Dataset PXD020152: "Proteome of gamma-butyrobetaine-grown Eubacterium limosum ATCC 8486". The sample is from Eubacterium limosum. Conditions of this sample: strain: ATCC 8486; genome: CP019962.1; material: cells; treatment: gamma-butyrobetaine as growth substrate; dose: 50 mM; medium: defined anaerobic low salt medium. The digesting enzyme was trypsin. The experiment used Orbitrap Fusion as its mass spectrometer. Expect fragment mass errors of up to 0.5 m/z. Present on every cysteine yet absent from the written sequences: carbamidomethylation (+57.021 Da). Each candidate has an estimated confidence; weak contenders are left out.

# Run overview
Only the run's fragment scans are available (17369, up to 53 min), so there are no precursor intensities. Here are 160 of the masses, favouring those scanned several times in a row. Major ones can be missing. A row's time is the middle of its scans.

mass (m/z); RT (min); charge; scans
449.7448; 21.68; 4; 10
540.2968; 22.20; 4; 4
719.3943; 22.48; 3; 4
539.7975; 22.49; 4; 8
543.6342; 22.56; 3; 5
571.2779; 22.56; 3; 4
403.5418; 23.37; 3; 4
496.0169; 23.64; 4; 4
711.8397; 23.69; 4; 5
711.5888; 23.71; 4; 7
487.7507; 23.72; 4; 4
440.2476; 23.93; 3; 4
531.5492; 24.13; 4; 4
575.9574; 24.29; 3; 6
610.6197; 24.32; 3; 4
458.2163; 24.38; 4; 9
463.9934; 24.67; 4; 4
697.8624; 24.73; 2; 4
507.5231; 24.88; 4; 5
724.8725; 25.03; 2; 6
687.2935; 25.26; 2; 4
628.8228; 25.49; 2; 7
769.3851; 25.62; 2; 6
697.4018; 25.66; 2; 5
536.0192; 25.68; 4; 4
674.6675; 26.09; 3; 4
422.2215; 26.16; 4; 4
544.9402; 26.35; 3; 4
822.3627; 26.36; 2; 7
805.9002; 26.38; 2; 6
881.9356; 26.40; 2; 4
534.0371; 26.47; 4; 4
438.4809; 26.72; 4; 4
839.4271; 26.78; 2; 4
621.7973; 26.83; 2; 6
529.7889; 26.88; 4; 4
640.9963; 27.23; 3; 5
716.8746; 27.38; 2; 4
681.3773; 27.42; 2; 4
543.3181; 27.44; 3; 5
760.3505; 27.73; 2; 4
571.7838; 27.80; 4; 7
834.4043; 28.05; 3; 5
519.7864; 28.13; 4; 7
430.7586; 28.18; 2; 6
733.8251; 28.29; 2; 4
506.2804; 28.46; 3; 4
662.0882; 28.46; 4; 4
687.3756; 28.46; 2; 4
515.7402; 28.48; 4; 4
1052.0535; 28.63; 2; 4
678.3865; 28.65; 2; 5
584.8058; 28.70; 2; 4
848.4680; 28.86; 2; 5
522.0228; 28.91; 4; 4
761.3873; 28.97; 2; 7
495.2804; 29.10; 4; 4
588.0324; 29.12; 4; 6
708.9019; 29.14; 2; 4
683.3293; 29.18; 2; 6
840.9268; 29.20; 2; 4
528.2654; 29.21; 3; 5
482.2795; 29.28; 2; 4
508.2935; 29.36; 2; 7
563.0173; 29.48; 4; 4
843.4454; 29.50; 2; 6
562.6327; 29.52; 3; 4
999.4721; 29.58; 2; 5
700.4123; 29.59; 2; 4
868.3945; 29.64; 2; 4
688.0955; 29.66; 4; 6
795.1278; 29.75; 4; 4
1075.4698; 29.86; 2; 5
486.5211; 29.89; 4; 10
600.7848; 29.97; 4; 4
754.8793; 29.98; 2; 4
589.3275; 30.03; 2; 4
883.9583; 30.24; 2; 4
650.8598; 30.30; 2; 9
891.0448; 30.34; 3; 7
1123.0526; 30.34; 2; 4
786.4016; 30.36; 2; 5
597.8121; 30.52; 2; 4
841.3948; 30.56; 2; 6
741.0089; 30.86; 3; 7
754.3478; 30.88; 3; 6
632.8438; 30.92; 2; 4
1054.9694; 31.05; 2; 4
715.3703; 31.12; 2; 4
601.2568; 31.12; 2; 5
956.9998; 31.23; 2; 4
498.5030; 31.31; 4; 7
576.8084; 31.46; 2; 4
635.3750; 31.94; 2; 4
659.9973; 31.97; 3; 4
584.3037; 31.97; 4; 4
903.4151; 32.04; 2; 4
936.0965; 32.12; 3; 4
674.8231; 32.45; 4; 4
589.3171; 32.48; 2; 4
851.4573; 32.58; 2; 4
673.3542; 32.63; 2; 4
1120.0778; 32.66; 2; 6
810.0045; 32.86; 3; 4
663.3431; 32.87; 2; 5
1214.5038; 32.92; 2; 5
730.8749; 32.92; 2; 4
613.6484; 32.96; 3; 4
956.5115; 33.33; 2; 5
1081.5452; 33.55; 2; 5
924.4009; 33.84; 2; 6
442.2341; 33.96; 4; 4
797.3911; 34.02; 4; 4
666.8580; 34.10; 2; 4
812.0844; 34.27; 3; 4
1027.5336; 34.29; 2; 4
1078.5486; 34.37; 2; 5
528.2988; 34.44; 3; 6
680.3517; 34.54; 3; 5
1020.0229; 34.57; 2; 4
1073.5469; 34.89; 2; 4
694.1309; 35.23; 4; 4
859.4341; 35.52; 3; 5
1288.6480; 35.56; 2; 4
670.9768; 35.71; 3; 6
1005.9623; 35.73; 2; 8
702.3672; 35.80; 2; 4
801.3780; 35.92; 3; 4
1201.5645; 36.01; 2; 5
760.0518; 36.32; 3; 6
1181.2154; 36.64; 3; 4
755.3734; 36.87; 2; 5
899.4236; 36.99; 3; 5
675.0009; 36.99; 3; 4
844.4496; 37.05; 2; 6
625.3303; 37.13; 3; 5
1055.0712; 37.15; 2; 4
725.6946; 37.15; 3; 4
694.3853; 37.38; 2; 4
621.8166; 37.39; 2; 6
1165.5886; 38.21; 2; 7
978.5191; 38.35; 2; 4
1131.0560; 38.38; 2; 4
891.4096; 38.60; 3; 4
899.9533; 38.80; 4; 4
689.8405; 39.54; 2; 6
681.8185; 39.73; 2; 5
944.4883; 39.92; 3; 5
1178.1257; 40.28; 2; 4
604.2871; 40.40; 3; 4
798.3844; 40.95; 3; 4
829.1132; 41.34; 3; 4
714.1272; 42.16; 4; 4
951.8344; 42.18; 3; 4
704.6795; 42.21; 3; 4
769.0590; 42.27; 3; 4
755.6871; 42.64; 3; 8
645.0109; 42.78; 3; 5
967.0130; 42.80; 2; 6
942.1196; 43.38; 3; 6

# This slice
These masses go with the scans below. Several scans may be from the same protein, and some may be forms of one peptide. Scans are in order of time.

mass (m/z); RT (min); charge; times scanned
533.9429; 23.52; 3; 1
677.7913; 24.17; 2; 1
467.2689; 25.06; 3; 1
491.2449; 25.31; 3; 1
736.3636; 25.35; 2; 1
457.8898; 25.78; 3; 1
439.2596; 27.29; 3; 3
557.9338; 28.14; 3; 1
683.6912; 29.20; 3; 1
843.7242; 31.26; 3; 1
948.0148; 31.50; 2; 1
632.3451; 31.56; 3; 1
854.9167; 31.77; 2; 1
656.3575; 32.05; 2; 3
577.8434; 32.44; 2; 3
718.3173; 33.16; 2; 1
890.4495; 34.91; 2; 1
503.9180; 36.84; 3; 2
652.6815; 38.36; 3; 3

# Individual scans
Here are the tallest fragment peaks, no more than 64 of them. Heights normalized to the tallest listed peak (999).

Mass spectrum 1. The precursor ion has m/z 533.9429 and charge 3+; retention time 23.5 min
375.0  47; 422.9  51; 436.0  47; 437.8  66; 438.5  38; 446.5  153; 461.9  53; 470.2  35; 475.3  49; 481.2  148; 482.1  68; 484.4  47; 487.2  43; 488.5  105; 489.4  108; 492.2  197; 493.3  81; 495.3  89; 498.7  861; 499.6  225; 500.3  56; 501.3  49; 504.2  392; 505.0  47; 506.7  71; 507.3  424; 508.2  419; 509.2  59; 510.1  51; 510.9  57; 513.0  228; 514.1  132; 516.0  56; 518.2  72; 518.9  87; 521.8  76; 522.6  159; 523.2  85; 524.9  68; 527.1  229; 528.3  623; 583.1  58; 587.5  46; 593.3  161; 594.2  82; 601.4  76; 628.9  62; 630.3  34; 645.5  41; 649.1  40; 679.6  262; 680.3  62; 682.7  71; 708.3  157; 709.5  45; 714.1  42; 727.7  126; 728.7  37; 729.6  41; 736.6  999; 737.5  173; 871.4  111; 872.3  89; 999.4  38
Peptide call: KNTGSIKYDFAAER [99%]
From: cysteine-S-conjugate beta-lyase (B2M23_08260, A0AAC9W309)
Explained peaks:
593.3	y5
708.3	y6
871.4	y7
628.9	y11^2
679.6	y12^2
736.6	y13^2
601.4	b6
729.6	b7
504.2	b9^2
495.3	b9-H2O^2
594.2	y5 isotope

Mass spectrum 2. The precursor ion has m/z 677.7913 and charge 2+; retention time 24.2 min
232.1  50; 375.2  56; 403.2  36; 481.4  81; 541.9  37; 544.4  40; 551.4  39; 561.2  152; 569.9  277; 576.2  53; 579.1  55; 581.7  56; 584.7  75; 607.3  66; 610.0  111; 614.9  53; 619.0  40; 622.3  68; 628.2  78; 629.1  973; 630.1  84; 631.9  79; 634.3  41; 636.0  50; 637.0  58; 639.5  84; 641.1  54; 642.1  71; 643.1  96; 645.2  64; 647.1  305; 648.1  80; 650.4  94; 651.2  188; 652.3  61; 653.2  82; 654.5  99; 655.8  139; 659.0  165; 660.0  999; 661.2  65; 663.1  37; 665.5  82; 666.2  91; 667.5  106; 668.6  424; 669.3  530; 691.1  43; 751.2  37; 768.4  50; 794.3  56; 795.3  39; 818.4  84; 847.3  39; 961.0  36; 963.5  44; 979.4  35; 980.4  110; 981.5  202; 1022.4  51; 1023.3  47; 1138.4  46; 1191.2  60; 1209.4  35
Peptide call: DTGTDAENAFGEK [99%]
From: ABC3 transporter permease C-terminal domain-containing protein (B2M23_01360, A0AAC9QRE9)
Explained peaks:
551.4	y5
665.5	y6
794.3	y7
980.4	y9
1138.4	y11
569.9	y11^2
375.2	b4
561.2	b6
1022.4	b10
963.5	y9-NH3
669.3	prec-H2O^2

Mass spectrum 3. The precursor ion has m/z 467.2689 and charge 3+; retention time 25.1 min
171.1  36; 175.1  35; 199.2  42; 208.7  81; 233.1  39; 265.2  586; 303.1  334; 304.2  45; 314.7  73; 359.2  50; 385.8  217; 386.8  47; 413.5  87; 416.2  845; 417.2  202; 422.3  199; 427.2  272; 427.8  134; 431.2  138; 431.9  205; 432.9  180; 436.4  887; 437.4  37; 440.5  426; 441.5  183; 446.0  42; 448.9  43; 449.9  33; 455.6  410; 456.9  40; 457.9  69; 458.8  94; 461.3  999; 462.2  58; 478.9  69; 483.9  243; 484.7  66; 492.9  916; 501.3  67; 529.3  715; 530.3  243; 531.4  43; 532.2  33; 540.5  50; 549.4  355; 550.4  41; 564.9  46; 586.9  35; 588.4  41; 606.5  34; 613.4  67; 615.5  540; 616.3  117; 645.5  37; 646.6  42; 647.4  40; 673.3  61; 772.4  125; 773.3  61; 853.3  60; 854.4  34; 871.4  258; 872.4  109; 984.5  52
Peptide call: GLTEKGDAVLIQR [99%]
From: cysteine-S-conjugate beta-lyase (B2M23_08260, A0AAC9W309)
Explained peaks:
175.1	y1
303.1	y2
416.2	y3
208.7	y3^2
314.7	y5^2
564.9	y10^2
615.5	y11^2
171.1	b2
772.4	b8
984.5	b10
492.9	b10^2
549.4	b11^2
613.4	b12^2
483.9	b10-H2O^2
501.3	a5
265.2	b5^2 or y4^2
427.2	b9-H2O^2 or y8-H2O^2
436.4	y8^2 or b9^2
529.3	y4 or b5
871.4	b9 or y8
461.3	prec-H2O^3
417.2	y3 isotope
773.3	b8 isotope

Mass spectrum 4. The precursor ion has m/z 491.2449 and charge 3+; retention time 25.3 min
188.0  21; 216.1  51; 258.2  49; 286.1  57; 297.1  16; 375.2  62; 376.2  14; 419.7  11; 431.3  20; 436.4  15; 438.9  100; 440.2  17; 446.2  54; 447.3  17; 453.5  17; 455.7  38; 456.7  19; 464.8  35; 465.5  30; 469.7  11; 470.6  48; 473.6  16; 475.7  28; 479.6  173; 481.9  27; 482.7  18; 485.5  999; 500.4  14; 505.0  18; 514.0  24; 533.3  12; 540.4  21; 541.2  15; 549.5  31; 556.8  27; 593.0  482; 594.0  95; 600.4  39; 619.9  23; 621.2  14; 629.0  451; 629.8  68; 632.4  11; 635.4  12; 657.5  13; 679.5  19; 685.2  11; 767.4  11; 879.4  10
Peptide call: NTGSIKYDFAAER [99%]
From: cysteine-S-conjugate beta-lyase (B2M23_08260, A0AAC9W309)
Explained peaks:
375.2	y3
446.2	y4
593.0	y5
556.8	y9^2
600.4	y10^2
629.0	y11^2
216.1	b2
514.0	b9^2
549.5	b10^2
286.1	y2-H2O
619.9	y11-H2O^2
540.4	b10-H2O^2
485.5	prec-H2O^3
376.2	y3 isotope
447.3	y4 isotope
594.0	y5 isotope

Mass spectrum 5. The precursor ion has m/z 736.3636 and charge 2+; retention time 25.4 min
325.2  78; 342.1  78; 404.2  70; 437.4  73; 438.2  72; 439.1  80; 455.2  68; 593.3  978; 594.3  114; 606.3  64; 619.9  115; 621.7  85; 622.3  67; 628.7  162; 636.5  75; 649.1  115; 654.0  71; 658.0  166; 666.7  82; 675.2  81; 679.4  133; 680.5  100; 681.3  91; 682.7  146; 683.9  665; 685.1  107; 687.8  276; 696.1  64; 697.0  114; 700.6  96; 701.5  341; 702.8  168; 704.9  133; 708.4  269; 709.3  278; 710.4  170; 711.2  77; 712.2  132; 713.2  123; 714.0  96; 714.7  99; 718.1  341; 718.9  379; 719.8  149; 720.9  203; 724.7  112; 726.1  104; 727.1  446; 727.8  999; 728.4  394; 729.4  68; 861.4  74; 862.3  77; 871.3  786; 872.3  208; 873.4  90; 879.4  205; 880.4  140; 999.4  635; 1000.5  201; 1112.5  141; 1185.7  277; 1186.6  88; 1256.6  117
Against scan 1, this peptide measures about 128.09 Da lighter. Shared peaks include scan 1's y5, y6, y7, y11^2 and y12^2.
Peptide call: NTGSIKYDFAAER [99%]
From: cysteine-S-conjugate beta-lyase (B2M23_08260, A0AAC9W309)
Explained peaks:
593.3	y5
708.4	y6
871.3	y7
999.4	y8
1112.5	y9
1256.6	y11
628.7	y11^2
679.4	y12^2
879.4	b8
342.1	b4-H2O
455.2	b5-H2O
861.4	b8-H2O
862.3	b8-NH3
727.8	prec-H2O^2
594.3	y5 isotope
872.3	y7 isotope
880.4	b8 isotope
1000.5	y8 isotope

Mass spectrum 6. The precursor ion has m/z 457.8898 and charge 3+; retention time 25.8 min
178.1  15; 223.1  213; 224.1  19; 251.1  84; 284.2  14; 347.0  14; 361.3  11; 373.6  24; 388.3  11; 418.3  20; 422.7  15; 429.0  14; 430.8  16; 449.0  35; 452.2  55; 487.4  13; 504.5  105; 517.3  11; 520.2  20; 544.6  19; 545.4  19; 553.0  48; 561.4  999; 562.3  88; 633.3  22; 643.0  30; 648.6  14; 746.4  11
Peptide call: SYNFDEVVN(deam)RK [98%]
From: cysteine-S-conjugate beta-lyase (B2M23_08260, A0AAC9W309)
Explained peaks:
373.6	y6^2
504.5	y8^2
561.4	y9^2
643.0	y10^2
251.1	b2
223.1	a2
452.2	prec-H2O^3

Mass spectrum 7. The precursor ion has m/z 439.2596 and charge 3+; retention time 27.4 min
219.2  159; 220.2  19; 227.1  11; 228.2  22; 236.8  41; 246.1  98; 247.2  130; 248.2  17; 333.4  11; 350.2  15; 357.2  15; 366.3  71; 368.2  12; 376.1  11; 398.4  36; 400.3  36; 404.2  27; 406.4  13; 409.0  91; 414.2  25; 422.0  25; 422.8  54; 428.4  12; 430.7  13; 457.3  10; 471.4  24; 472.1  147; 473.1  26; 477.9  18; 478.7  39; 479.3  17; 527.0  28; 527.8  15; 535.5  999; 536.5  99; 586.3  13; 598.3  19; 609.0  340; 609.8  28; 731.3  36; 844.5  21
Peptide call: VFLKENLPEVK [99%]
From: cysteine-S-conjugate beta-lyase (B2M23_08260, A0AAC9W309)
Explained peaks:
246.1	y2
472.1	y4
236.8	y4^2
478.7	y8^2
535.5	y9^2
609.0	y10^2
247.2	b2
731.3	b6
366.3	b6^2
844.5	b7
422.8	b7^2
228.2	y2-H2O
219.2	a2
473.1	y4 isotope

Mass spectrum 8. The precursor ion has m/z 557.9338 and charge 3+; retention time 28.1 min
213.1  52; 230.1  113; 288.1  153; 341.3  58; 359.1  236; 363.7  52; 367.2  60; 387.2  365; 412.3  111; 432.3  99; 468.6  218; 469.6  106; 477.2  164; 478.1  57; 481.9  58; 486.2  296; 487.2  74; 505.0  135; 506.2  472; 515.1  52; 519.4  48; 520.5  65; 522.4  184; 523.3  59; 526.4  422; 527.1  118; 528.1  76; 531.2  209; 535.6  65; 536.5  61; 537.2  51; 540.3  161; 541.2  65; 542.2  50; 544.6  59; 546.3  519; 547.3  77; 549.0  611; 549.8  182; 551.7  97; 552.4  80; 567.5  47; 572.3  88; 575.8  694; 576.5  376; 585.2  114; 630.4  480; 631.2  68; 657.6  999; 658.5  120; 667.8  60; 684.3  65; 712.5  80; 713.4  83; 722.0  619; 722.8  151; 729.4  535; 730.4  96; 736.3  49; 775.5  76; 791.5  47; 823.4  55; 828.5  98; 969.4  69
Peptide call: DNEYVDIPHEALEK [99%]
From: Sirohydrochlorin cobaltochelatase (B2M23_11565, A0AAC9QV71)
Explained peaks:
363.7	y6^2
823.4	y7
412.3	y7^2
468.6	y8^2
526.4	y9^2
575.8	y10^2
657.6	y11^2
722.0	y12^2
230.1	b2
359.1	b3
522.4	b4
736.3	b6
572.3	y5-NH3
213.1	b2-NH3
523.3	b4 isotope

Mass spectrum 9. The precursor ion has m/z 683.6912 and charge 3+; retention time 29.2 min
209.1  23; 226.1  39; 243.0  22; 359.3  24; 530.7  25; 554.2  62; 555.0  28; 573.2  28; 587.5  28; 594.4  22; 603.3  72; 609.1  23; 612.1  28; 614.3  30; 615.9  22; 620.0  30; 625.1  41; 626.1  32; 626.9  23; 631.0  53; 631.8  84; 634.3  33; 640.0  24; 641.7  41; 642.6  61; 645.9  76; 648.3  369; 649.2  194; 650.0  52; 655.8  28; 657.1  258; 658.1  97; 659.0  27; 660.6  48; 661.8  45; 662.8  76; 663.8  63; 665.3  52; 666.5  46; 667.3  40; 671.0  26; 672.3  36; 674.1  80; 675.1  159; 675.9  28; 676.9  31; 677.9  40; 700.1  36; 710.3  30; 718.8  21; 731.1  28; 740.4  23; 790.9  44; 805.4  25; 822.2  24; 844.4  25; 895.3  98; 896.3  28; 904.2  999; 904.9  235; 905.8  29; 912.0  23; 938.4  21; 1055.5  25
Peptide call: NKPEMVQDLVNAHVDAIR [99%]
From: Aliphatic sulfonates ABC transporter substrate-binding protein (B2M23_13085, A0AAC9QVR3)
Explained peaks:
359.3	y3
573.2	y5
710.3	y6
895.3	y8
904.2	y16^2
243.0	b2
1055.5	b9
896.3	y8 isotope

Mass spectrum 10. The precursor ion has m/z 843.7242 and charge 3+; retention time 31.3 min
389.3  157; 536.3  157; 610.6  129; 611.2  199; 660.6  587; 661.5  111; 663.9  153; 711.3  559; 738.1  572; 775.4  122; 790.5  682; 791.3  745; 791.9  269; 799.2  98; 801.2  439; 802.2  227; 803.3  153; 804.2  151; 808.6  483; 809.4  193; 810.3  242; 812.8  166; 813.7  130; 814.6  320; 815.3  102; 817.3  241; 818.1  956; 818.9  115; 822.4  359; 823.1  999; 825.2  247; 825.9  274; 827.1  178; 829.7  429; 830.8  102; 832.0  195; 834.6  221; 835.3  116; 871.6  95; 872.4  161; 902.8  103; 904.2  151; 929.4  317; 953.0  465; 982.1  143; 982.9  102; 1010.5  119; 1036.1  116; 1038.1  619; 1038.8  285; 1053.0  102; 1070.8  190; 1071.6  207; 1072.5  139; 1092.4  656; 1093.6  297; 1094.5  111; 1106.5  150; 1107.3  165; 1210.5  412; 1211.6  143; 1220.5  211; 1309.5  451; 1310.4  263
Peptide call: TSEHGIYGYSDVKYDYFDTLR [99%]
From: cysteine-S-conjugate beta-lyase (B2M23_08260, A0AAC9W309)
Explained peaks:
389.3	y3
814.6	y6
929.4	y7
1092.4	y8
1220.5	y9
660.6	y10^2
871.6	y14^2
953.0	y15^2
1038.1	y17^2
1106.5	y18^2
738.1	y18^3
810.3	y20^3
1210.5	b11
1309.5	b12
801.2	b14^2
791.9	b14-H2O^2
817.3	a8
1093.6	y8 isotope
1211.6	b11 isotope
1310.4	b12 isotope

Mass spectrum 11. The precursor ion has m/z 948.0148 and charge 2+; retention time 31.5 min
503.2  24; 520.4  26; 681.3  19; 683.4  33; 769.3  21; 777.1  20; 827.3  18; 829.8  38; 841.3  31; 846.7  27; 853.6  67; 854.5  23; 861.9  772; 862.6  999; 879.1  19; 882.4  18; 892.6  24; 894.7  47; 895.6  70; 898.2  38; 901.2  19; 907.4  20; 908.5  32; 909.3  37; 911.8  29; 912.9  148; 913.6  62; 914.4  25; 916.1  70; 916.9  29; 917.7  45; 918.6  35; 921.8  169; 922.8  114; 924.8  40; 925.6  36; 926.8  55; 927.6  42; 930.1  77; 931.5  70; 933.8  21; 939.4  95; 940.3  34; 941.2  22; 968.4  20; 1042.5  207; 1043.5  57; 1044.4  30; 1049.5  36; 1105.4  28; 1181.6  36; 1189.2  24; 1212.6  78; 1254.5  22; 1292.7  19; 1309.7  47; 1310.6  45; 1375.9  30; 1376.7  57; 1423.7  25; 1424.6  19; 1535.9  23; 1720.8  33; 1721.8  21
Peptide call: GDAVLIQRPVYYPFTR [90%]
From: cysteine-S-conjugate beta-lyase (B2M23_08260, A0AAC9W309)
Explained peaks:
520.4	y4
683.4	y5
1042.5	y8
777.1	y12^2
861.9	y14^2
853.6	b8
1049.5	b10
1212.6	b11
1375.9	b12
1720.8	b15
503.2	y4-NH3
1181.6	y9-NH3
1309.7	y10-NH3
1535.9	y12-NH3
854.5	b8 isotope
1043.5	y8 isotope
1310.6	y10-NH3 isotope
1721.8	b15 isotope

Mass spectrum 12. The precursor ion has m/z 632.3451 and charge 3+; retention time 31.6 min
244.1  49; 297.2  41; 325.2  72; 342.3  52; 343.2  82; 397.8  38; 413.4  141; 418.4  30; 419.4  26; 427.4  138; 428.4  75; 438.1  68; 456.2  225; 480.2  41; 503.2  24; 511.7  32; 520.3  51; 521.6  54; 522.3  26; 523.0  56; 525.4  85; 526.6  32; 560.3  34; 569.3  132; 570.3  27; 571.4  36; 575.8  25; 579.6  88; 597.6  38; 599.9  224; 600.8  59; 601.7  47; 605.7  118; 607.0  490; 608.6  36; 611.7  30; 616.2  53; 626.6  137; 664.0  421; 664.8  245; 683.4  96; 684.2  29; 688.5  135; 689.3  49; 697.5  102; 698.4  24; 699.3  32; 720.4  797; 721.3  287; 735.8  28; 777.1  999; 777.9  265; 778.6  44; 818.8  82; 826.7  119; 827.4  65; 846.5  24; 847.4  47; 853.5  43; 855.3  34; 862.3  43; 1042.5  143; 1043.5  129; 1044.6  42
The same neutral mass as scan 11, at another charge and at about the same time. Recurring here: that scan's b8, y4, y5, y8 and y12^2.
Peptide call: GDAVLIQRPVYYPFTR [99%]
From: cysteine-S-conjugate beta-lyase (B2M23_08260, A0AAC9W309)
Explained peaks:
520.3	y4
683.4	y5
846.5	y6
1042.5	y8
599.9	y9^2
664.0	y10^2
720.4	y11^2
777.1	y12^2
826.7	y13^2
244.1	b3
343.2	b4
456.2	b5
569.3	b6
697.5	b7
853.5	b8
427.4	b8^2
525.4	b10^2
607.0	b11^2
688.5	b12^2
503.2	y4-NH3
325.2	b4-H2O
626.6	prec-H2O^3
570.3	b6 isotope
684.2	y5 isotope
698.4	b7 isotope

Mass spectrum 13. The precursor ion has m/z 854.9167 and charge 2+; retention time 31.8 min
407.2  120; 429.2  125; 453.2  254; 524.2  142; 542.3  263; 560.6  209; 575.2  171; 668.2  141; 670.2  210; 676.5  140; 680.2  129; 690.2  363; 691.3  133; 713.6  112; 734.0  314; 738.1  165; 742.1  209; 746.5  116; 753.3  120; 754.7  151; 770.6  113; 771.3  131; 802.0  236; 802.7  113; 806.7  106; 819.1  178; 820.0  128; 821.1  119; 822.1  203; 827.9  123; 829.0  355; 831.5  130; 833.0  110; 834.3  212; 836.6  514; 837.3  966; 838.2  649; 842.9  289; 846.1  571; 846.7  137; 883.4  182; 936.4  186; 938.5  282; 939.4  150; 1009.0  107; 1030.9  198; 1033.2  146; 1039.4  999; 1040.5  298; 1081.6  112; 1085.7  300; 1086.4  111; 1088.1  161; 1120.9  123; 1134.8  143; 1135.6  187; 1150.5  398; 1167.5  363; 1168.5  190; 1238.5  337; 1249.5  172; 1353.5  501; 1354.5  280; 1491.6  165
Peptide call: ELLDAQTTFDDEIAK [99%]
From: ABC3 transporter permease C-terminal domain-containing protein (B2M23_01360, A0AAC9QRE9)
Explained peaks:
575.2	y5
690.2	y6
837.3	y7
938.5	y8
1039.4	y9
1167.5	y10
1238.5	y11
1353.5	y12
734.0	y13^2
542.3	b5
670.2	b6
771.3	b7
1249.5	b11
1491.6	b13
1150.5	y10-NH3
453.2	b4-H2O
524.2	b5-H2O
753.3	b7-H2O
846.1	prec-H2O^2
691.3	y6 isotope
838.2	y7 isotope
939.4	y8 isotope
1040.5	y9 isotope
1168.5	y10 isotope
1354.5	y12 isotope

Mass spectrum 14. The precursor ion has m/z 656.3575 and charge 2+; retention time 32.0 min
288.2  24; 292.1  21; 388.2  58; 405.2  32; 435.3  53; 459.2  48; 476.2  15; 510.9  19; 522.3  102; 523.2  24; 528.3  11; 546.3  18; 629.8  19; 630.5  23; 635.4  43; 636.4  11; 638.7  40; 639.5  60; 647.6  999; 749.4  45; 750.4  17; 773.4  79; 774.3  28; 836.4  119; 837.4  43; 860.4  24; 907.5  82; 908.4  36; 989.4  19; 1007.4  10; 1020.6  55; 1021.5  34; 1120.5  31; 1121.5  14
Peptide call: QYLASNLSFIR [99%]
From: cysteine-S-conjugate beta-lyase (B2M23_08260, A0AAC9W309)
Explained peaks:
288.2	y2
435.3	y3
522.3	y4
635.4	y5
749.4	y6
836.4	y7
907.5	y8
1020.6	y9
292.1	b2
405.2	b3
476.2	b4
388.2	b3-NH3
459.2	b4-NH3
546.3	b5-NH3
773.4	b7-NH3
860.4	b8-NH3
1120.5	b10-NH3
647.6	prec-H2O^2
523.2	y4 isotope
636.4	y5 isotope
750.4	y6 isotope
774.3	b7-NH3 isotope
837.4	y7 isotope
908.4	y8 isotope
1021.5	y9 isotope
1121.5	b10-NH3 isotope

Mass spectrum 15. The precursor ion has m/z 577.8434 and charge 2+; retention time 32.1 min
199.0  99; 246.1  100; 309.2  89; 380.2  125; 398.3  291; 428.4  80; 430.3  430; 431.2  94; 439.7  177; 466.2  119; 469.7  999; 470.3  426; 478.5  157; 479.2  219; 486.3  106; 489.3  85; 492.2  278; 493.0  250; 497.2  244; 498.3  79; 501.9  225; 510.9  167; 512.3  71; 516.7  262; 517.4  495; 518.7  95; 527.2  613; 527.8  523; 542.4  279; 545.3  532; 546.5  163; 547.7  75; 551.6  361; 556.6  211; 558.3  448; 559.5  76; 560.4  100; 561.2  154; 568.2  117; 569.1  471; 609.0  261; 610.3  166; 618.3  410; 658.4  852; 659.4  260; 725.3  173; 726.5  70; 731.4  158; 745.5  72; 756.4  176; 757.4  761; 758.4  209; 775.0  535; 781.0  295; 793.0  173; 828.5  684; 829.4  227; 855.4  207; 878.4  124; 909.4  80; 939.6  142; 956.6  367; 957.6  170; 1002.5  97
Peptide call: TPQAVIDALVK [99%]
From: cysteine-S-conjugate beta-lyase (B2M23_08260, A0AAC9W309)
Explained peaks:
246.1	y2
430.3	y4
545.3	y5
658.4	y6
757.4	y7
828.5	y8
956.6	y9
527.2	y10^2
199.0	b2
398.3	b4
497.2	b5
610.3	b6
725.3	b7
909.4	b9
309.2	b3-H2O
380.2	b4-H2O
479.2	b5-H2O or y9^2
569.1	prec-H2O^2
431.2	y4 isotope
498.3	b5 isotope
546.5	y5 isotope
659.4	y6 isotope
726.5	b7 isotope
758.4	y7 isotope
829.4	y8 isotope
957.6	y9 isotope

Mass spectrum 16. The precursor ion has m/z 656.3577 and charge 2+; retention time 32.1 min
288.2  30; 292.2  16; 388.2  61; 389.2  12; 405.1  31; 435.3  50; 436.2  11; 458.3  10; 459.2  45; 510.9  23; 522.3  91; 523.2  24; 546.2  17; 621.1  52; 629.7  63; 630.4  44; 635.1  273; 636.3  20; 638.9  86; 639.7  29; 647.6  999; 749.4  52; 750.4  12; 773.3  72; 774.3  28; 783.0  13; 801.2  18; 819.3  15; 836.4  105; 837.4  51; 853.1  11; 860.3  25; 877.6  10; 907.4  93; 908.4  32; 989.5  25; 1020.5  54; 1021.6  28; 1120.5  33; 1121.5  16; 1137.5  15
Same precursor as scan 14 and at about the same time. Shared peaks include that scan's b3, y2, y3, y4, y6, y7, y8 and y9.
Peptide call: QYLASNLSFIR [99%]
From: cysteine-S-conjugate beta-lyase (B2M23_08260, A0AAC9W309)
Explained peaks:
288.2	y2
435.3	y3
522.3	y4
749.4	y6
836.4	y7
907.4	y8
1020.5	y9
510.9	y9^2
405.1	b3
1137.5	b10
388.2	b3-NH3
459.2	b4-NH3
546.2	b5-NH3
773.3	b7-NH3
860.3	b8-NH3
1120.5	b10-NH3
647.6	prec-H2O^2
389.2	b3-NH3 isotope
436.2	y3 isotope
523.2	y4 isotope
750.4	y6 isotope
774.3	b7-NH3 isotope
837.4	y7 isotope
908.4	y8 isotope
1021.6	y9 isotope
1121.5	b10-NH3 isotope

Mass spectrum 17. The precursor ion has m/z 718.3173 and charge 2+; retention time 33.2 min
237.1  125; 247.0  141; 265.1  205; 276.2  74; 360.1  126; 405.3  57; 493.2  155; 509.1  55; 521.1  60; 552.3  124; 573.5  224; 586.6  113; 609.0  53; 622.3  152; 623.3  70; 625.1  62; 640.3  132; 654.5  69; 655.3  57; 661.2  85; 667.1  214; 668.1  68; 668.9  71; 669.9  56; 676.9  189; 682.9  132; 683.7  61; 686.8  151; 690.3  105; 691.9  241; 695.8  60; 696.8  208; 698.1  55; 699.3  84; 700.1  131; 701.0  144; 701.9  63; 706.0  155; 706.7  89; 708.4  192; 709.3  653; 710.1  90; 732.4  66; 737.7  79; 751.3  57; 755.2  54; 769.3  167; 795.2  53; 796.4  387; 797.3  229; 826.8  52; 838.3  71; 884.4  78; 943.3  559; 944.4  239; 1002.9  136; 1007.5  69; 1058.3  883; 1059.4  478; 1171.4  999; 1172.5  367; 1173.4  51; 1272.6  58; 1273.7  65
Peptide call: YTIDFEDFEQ(deam)K [99%]
From: cysteine-S-conjugate beta-lyase (B2M23_08260, A0AAC9W309)
Explained peaks:
276.2	y2
405.3	y3
552.3	y4
796.4	y6
943.3	y7
1058.3	y8
1171.4	y9
265.1	b2
493.2	b4
640.3	b5
769.3	b6
884.4	b7
247.0	b2-H2O
360.1	b3-H2O
751.3	b6-H2O
237.1	a2
709.3	prec-H2O^2
797.3	y6 isotope
944.4	y7 isotope
1059.4	y8 isotope
1172.5	y9 isotope

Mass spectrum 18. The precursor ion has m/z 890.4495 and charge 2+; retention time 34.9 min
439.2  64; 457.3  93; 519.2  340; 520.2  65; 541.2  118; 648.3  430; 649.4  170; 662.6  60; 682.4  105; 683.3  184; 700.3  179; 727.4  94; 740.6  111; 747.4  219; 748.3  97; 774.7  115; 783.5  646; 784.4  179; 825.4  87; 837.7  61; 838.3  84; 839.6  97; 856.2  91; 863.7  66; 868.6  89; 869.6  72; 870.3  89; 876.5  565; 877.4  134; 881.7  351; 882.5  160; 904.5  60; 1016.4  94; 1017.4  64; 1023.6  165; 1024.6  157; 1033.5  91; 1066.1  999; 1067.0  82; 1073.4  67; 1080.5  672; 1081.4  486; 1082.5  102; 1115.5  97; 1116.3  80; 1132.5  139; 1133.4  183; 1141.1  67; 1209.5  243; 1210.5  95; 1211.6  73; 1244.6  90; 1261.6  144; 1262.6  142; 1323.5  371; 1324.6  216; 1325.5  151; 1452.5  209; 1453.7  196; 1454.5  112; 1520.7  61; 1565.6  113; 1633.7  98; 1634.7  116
Peptide call: TLLENEGFEVECVLK [99%]
From: Sirohydrochlorin cobaltochelatase (B2M23_11565, A0AAC9QV71)
Explained peaks:
519.2	y4
648.3	y5
747.4	y6
876.5	y7
1023.6	y8
1080.5	y9
1209.5	y10
1323.5	y11
662.6	y11^2
1452.5	y12
1565.6	y13
783.5	y13^2
457.3	b4
700.3	b6
904.5	b8
1033.5	b9
1132.5	b10
1261.6	b11
1520.7	b13
1633.7	b14
439.2	b4-H2O
682.4	b6-H2O
683.3	b6-NH3
1016.4	b9-NH3
1115.5	b10-NH3
1244.6	b11-NH3
881.7	prec-H2O^2
520.2	y4 isotope
649.4	y5 isotope
748.3	y6 isotope
877.4	y7 isotope
1017.4	b9-NH3 isotope
1081.4	y9 isotope
1210.5	y10 isotope
1262.6	b11 isotope
1324.6	y11 isotope
1453.7	y12 isotope
1634.7	b14 isotope

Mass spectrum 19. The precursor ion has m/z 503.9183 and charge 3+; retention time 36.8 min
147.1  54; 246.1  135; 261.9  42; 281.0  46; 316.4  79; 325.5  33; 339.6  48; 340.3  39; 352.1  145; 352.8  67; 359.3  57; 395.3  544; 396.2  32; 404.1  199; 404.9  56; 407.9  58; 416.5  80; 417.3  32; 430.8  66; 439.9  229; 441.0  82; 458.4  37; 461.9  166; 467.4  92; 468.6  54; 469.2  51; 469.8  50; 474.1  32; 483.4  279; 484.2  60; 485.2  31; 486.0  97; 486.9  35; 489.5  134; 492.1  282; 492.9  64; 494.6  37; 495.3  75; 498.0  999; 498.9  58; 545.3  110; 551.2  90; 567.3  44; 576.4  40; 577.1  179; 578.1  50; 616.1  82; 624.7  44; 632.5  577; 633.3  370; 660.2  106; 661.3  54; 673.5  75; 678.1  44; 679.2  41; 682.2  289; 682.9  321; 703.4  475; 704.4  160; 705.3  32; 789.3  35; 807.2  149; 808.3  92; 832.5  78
Peptide call: FNWETEASWLVK [99%]
From: cysteine-S-conjugate beta-lyase (B2M23_08260, A0AAC9W309)
Explained peaks:
147.1	y1
246.1	y2
359.3	y3
545.3	y4
703.4	y6
352.1	y6^2
832.5	y7
467.4	y8^2
577.1	b4
807.2	b6
404.1	b6^2
439.9	b7^2
483.4	b8^2
660.2	b5-H2O
789.3	b6-H2O
395.3	b6-H2O^2
632.5	y5 or b10^2
682.2	b11^2 or y11^2
498.0	prec-H2O^3
578.1	b4 isotope
661.3	b5-H2O isotope
704.4	y6 isotope
808.3	b6 isotope

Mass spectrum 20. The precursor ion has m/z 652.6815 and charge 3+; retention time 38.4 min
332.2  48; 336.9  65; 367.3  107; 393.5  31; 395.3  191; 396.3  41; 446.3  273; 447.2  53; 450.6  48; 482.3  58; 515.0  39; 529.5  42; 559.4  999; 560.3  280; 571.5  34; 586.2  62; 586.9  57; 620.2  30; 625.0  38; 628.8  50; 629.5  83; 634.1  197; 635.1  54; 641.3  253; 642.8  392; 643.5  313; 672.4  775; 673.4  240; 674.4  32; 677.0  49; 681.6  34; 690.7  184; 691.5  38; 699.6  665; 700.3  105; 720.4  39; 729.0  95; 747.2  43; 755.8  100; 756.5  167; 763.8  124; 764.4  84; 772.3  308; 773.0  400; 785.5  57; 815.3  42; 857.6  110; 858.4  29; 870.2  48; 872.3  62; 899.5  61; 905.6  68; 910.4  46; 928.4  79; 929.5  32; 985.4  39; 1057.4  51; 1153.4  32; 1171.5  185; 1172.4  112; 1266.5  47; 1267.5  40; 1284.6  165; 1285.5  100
Peptide call: ELGLSEDALENLIINNAK [98%]
From: cysteine-S-conjugate beta-lyase (B2M23_08260, A0AAC9W309)
Explained peaks:
332.2	y3
446.3	y4
559.4	y5
672.4	y6
336.9	y6^2
785.5	y7
899.5	y8
515.0	y9^2
571.5	y10^2
729.0	y13^2
772.3	y14^2
857.6	y16^2
629.5	b6
815.3	b8
928.4	b9
1057.4	b10
529.5	b10^2
1171.5	b11
586.2	b11^2
1284.6	b12
642.8	b12^2
699.6	b13^2
755.8	b14^2
870.2	b16^2
395.3	b4-H2O
482.3	b5-H2O
634.1	b12-H2O^2
396.3	b4-H2O isotope
447.2	y4 isotope
560.3	y5 isotope
673.4	y6 isotope
929.5	b9 isotope
1172.4	b11 isotope
1285.5	b12 isotope

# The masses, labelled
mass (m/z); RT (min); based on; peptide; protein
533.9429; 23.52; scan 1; KNTGSIKYDFAAER; cysteine-S-conjugate beta-lyase (A0AAC9W309)
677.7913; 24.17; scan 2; DTGTDAENAFGEK; ABC3 transporter permease C-terminal domain-containing protein (A0AAC9QRE9)
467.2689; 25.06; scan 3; GLTEKGDAVLIQR; cysteine-S-conjugate beta-lyase (A0AAC9W309)
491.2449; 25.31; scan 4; NTGSIKYDFAAER; cysteine-S-conjugate beta-lyase (A0AAC9W309)
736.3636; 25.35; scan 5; NTGSIKYDFAAER; cysteine-S-conjugate beta-lyase (A0AAC9W309)
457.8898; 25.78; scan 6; SYNFDEVVN(deam)RK; cysteine-S-conjugate beta-lyase (A0AAC9W309)
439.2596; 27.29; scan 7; VFLKENLPEVK; cysteine-S-conjugate beta-lyase (A0AAC9W309)
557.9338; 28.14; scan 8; DNEYVDIPHEALEK; Sirohydrochlorin cobaltochelatase (A0AAC9QV71)
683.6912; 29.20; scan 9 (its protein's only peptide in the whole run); NKPEMVQDLVNAHVDAIR; Aliphatic sulfonates ABC transporter substrate-binding protein (A0AAC9QVR3) (rests on one peptide)
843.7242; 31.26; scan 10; TSEHGIYGYSDVKYDYFDTLR; cysteine-S-conjugate beta-lyase (A0AAC9W309)
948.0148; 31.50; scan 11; GDAVLIQRPVYYPFTR; cysteine-S-conjugate beta-lyase (A0AAC9W309)
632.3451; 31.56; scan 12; GDAVLIQRPVYYPFTR; cysteine-S-conjugate beta-lyase (A0AAC9W309)
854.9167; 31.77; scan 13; ELLDAQTTFDDEIAK; ABC3 transporter permease C-terminal domain-containing protein (A0AAC9QRE9)
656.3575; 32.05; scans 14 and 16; QYLASNLSFIR; cysteine-S-conjugate beta-lyase (A0AAC9W309)
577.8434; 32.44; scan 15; TPQAVIDALVK; cysteine-S-conjugate beta-lyase (A0AAC9W309)
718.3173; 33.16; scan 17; YTIDFEDFEQ(deam)K; cysteine-S-conjugate beta-lyase (A0AAC9W309)
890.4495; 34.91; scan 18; TLLENEGFEVECVLK; Sirohydrochlorin cobaltochelatase (A0AAC9QV71)
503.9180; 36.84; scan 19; FNWETEASWLVK; cysteine-S-conjugate beta-lyase (A0AAC9W309)
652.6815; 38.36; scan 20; ELGLSEDALENLIINNAK; cysteine-S-conjugate beta-lyase (A0AAC9W309)

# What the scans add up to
- Scans 1, 3, 4, 5, 6, 7, 10, 11, 12, 14, 15, 16, 17, 19 and 20: 12 peptides of cysteine-S-conjugate beta-lyase (B2M23_08260, A0AAC9W309). These scans cover residues 2-25, 43-74, 81-92, 106-126, 147-157, 295-316 and 332-349 of its 391 residues.
- Scans 2 and 13: 2 peptides of ABC3 transporter permease C-terminal domain-containing protein (B2M23_01360, A0AAC9QRE9). These scans cover residues 277-291 and 935-947 of its 1106 residues.
- Scans 8 and 18: 2 peptides of Sirohydrochlorin cobaltochelatase (B2M23_11565, A0AAC9QV71). These scans cover residues 56-69 and 224-238 of its 264 residues.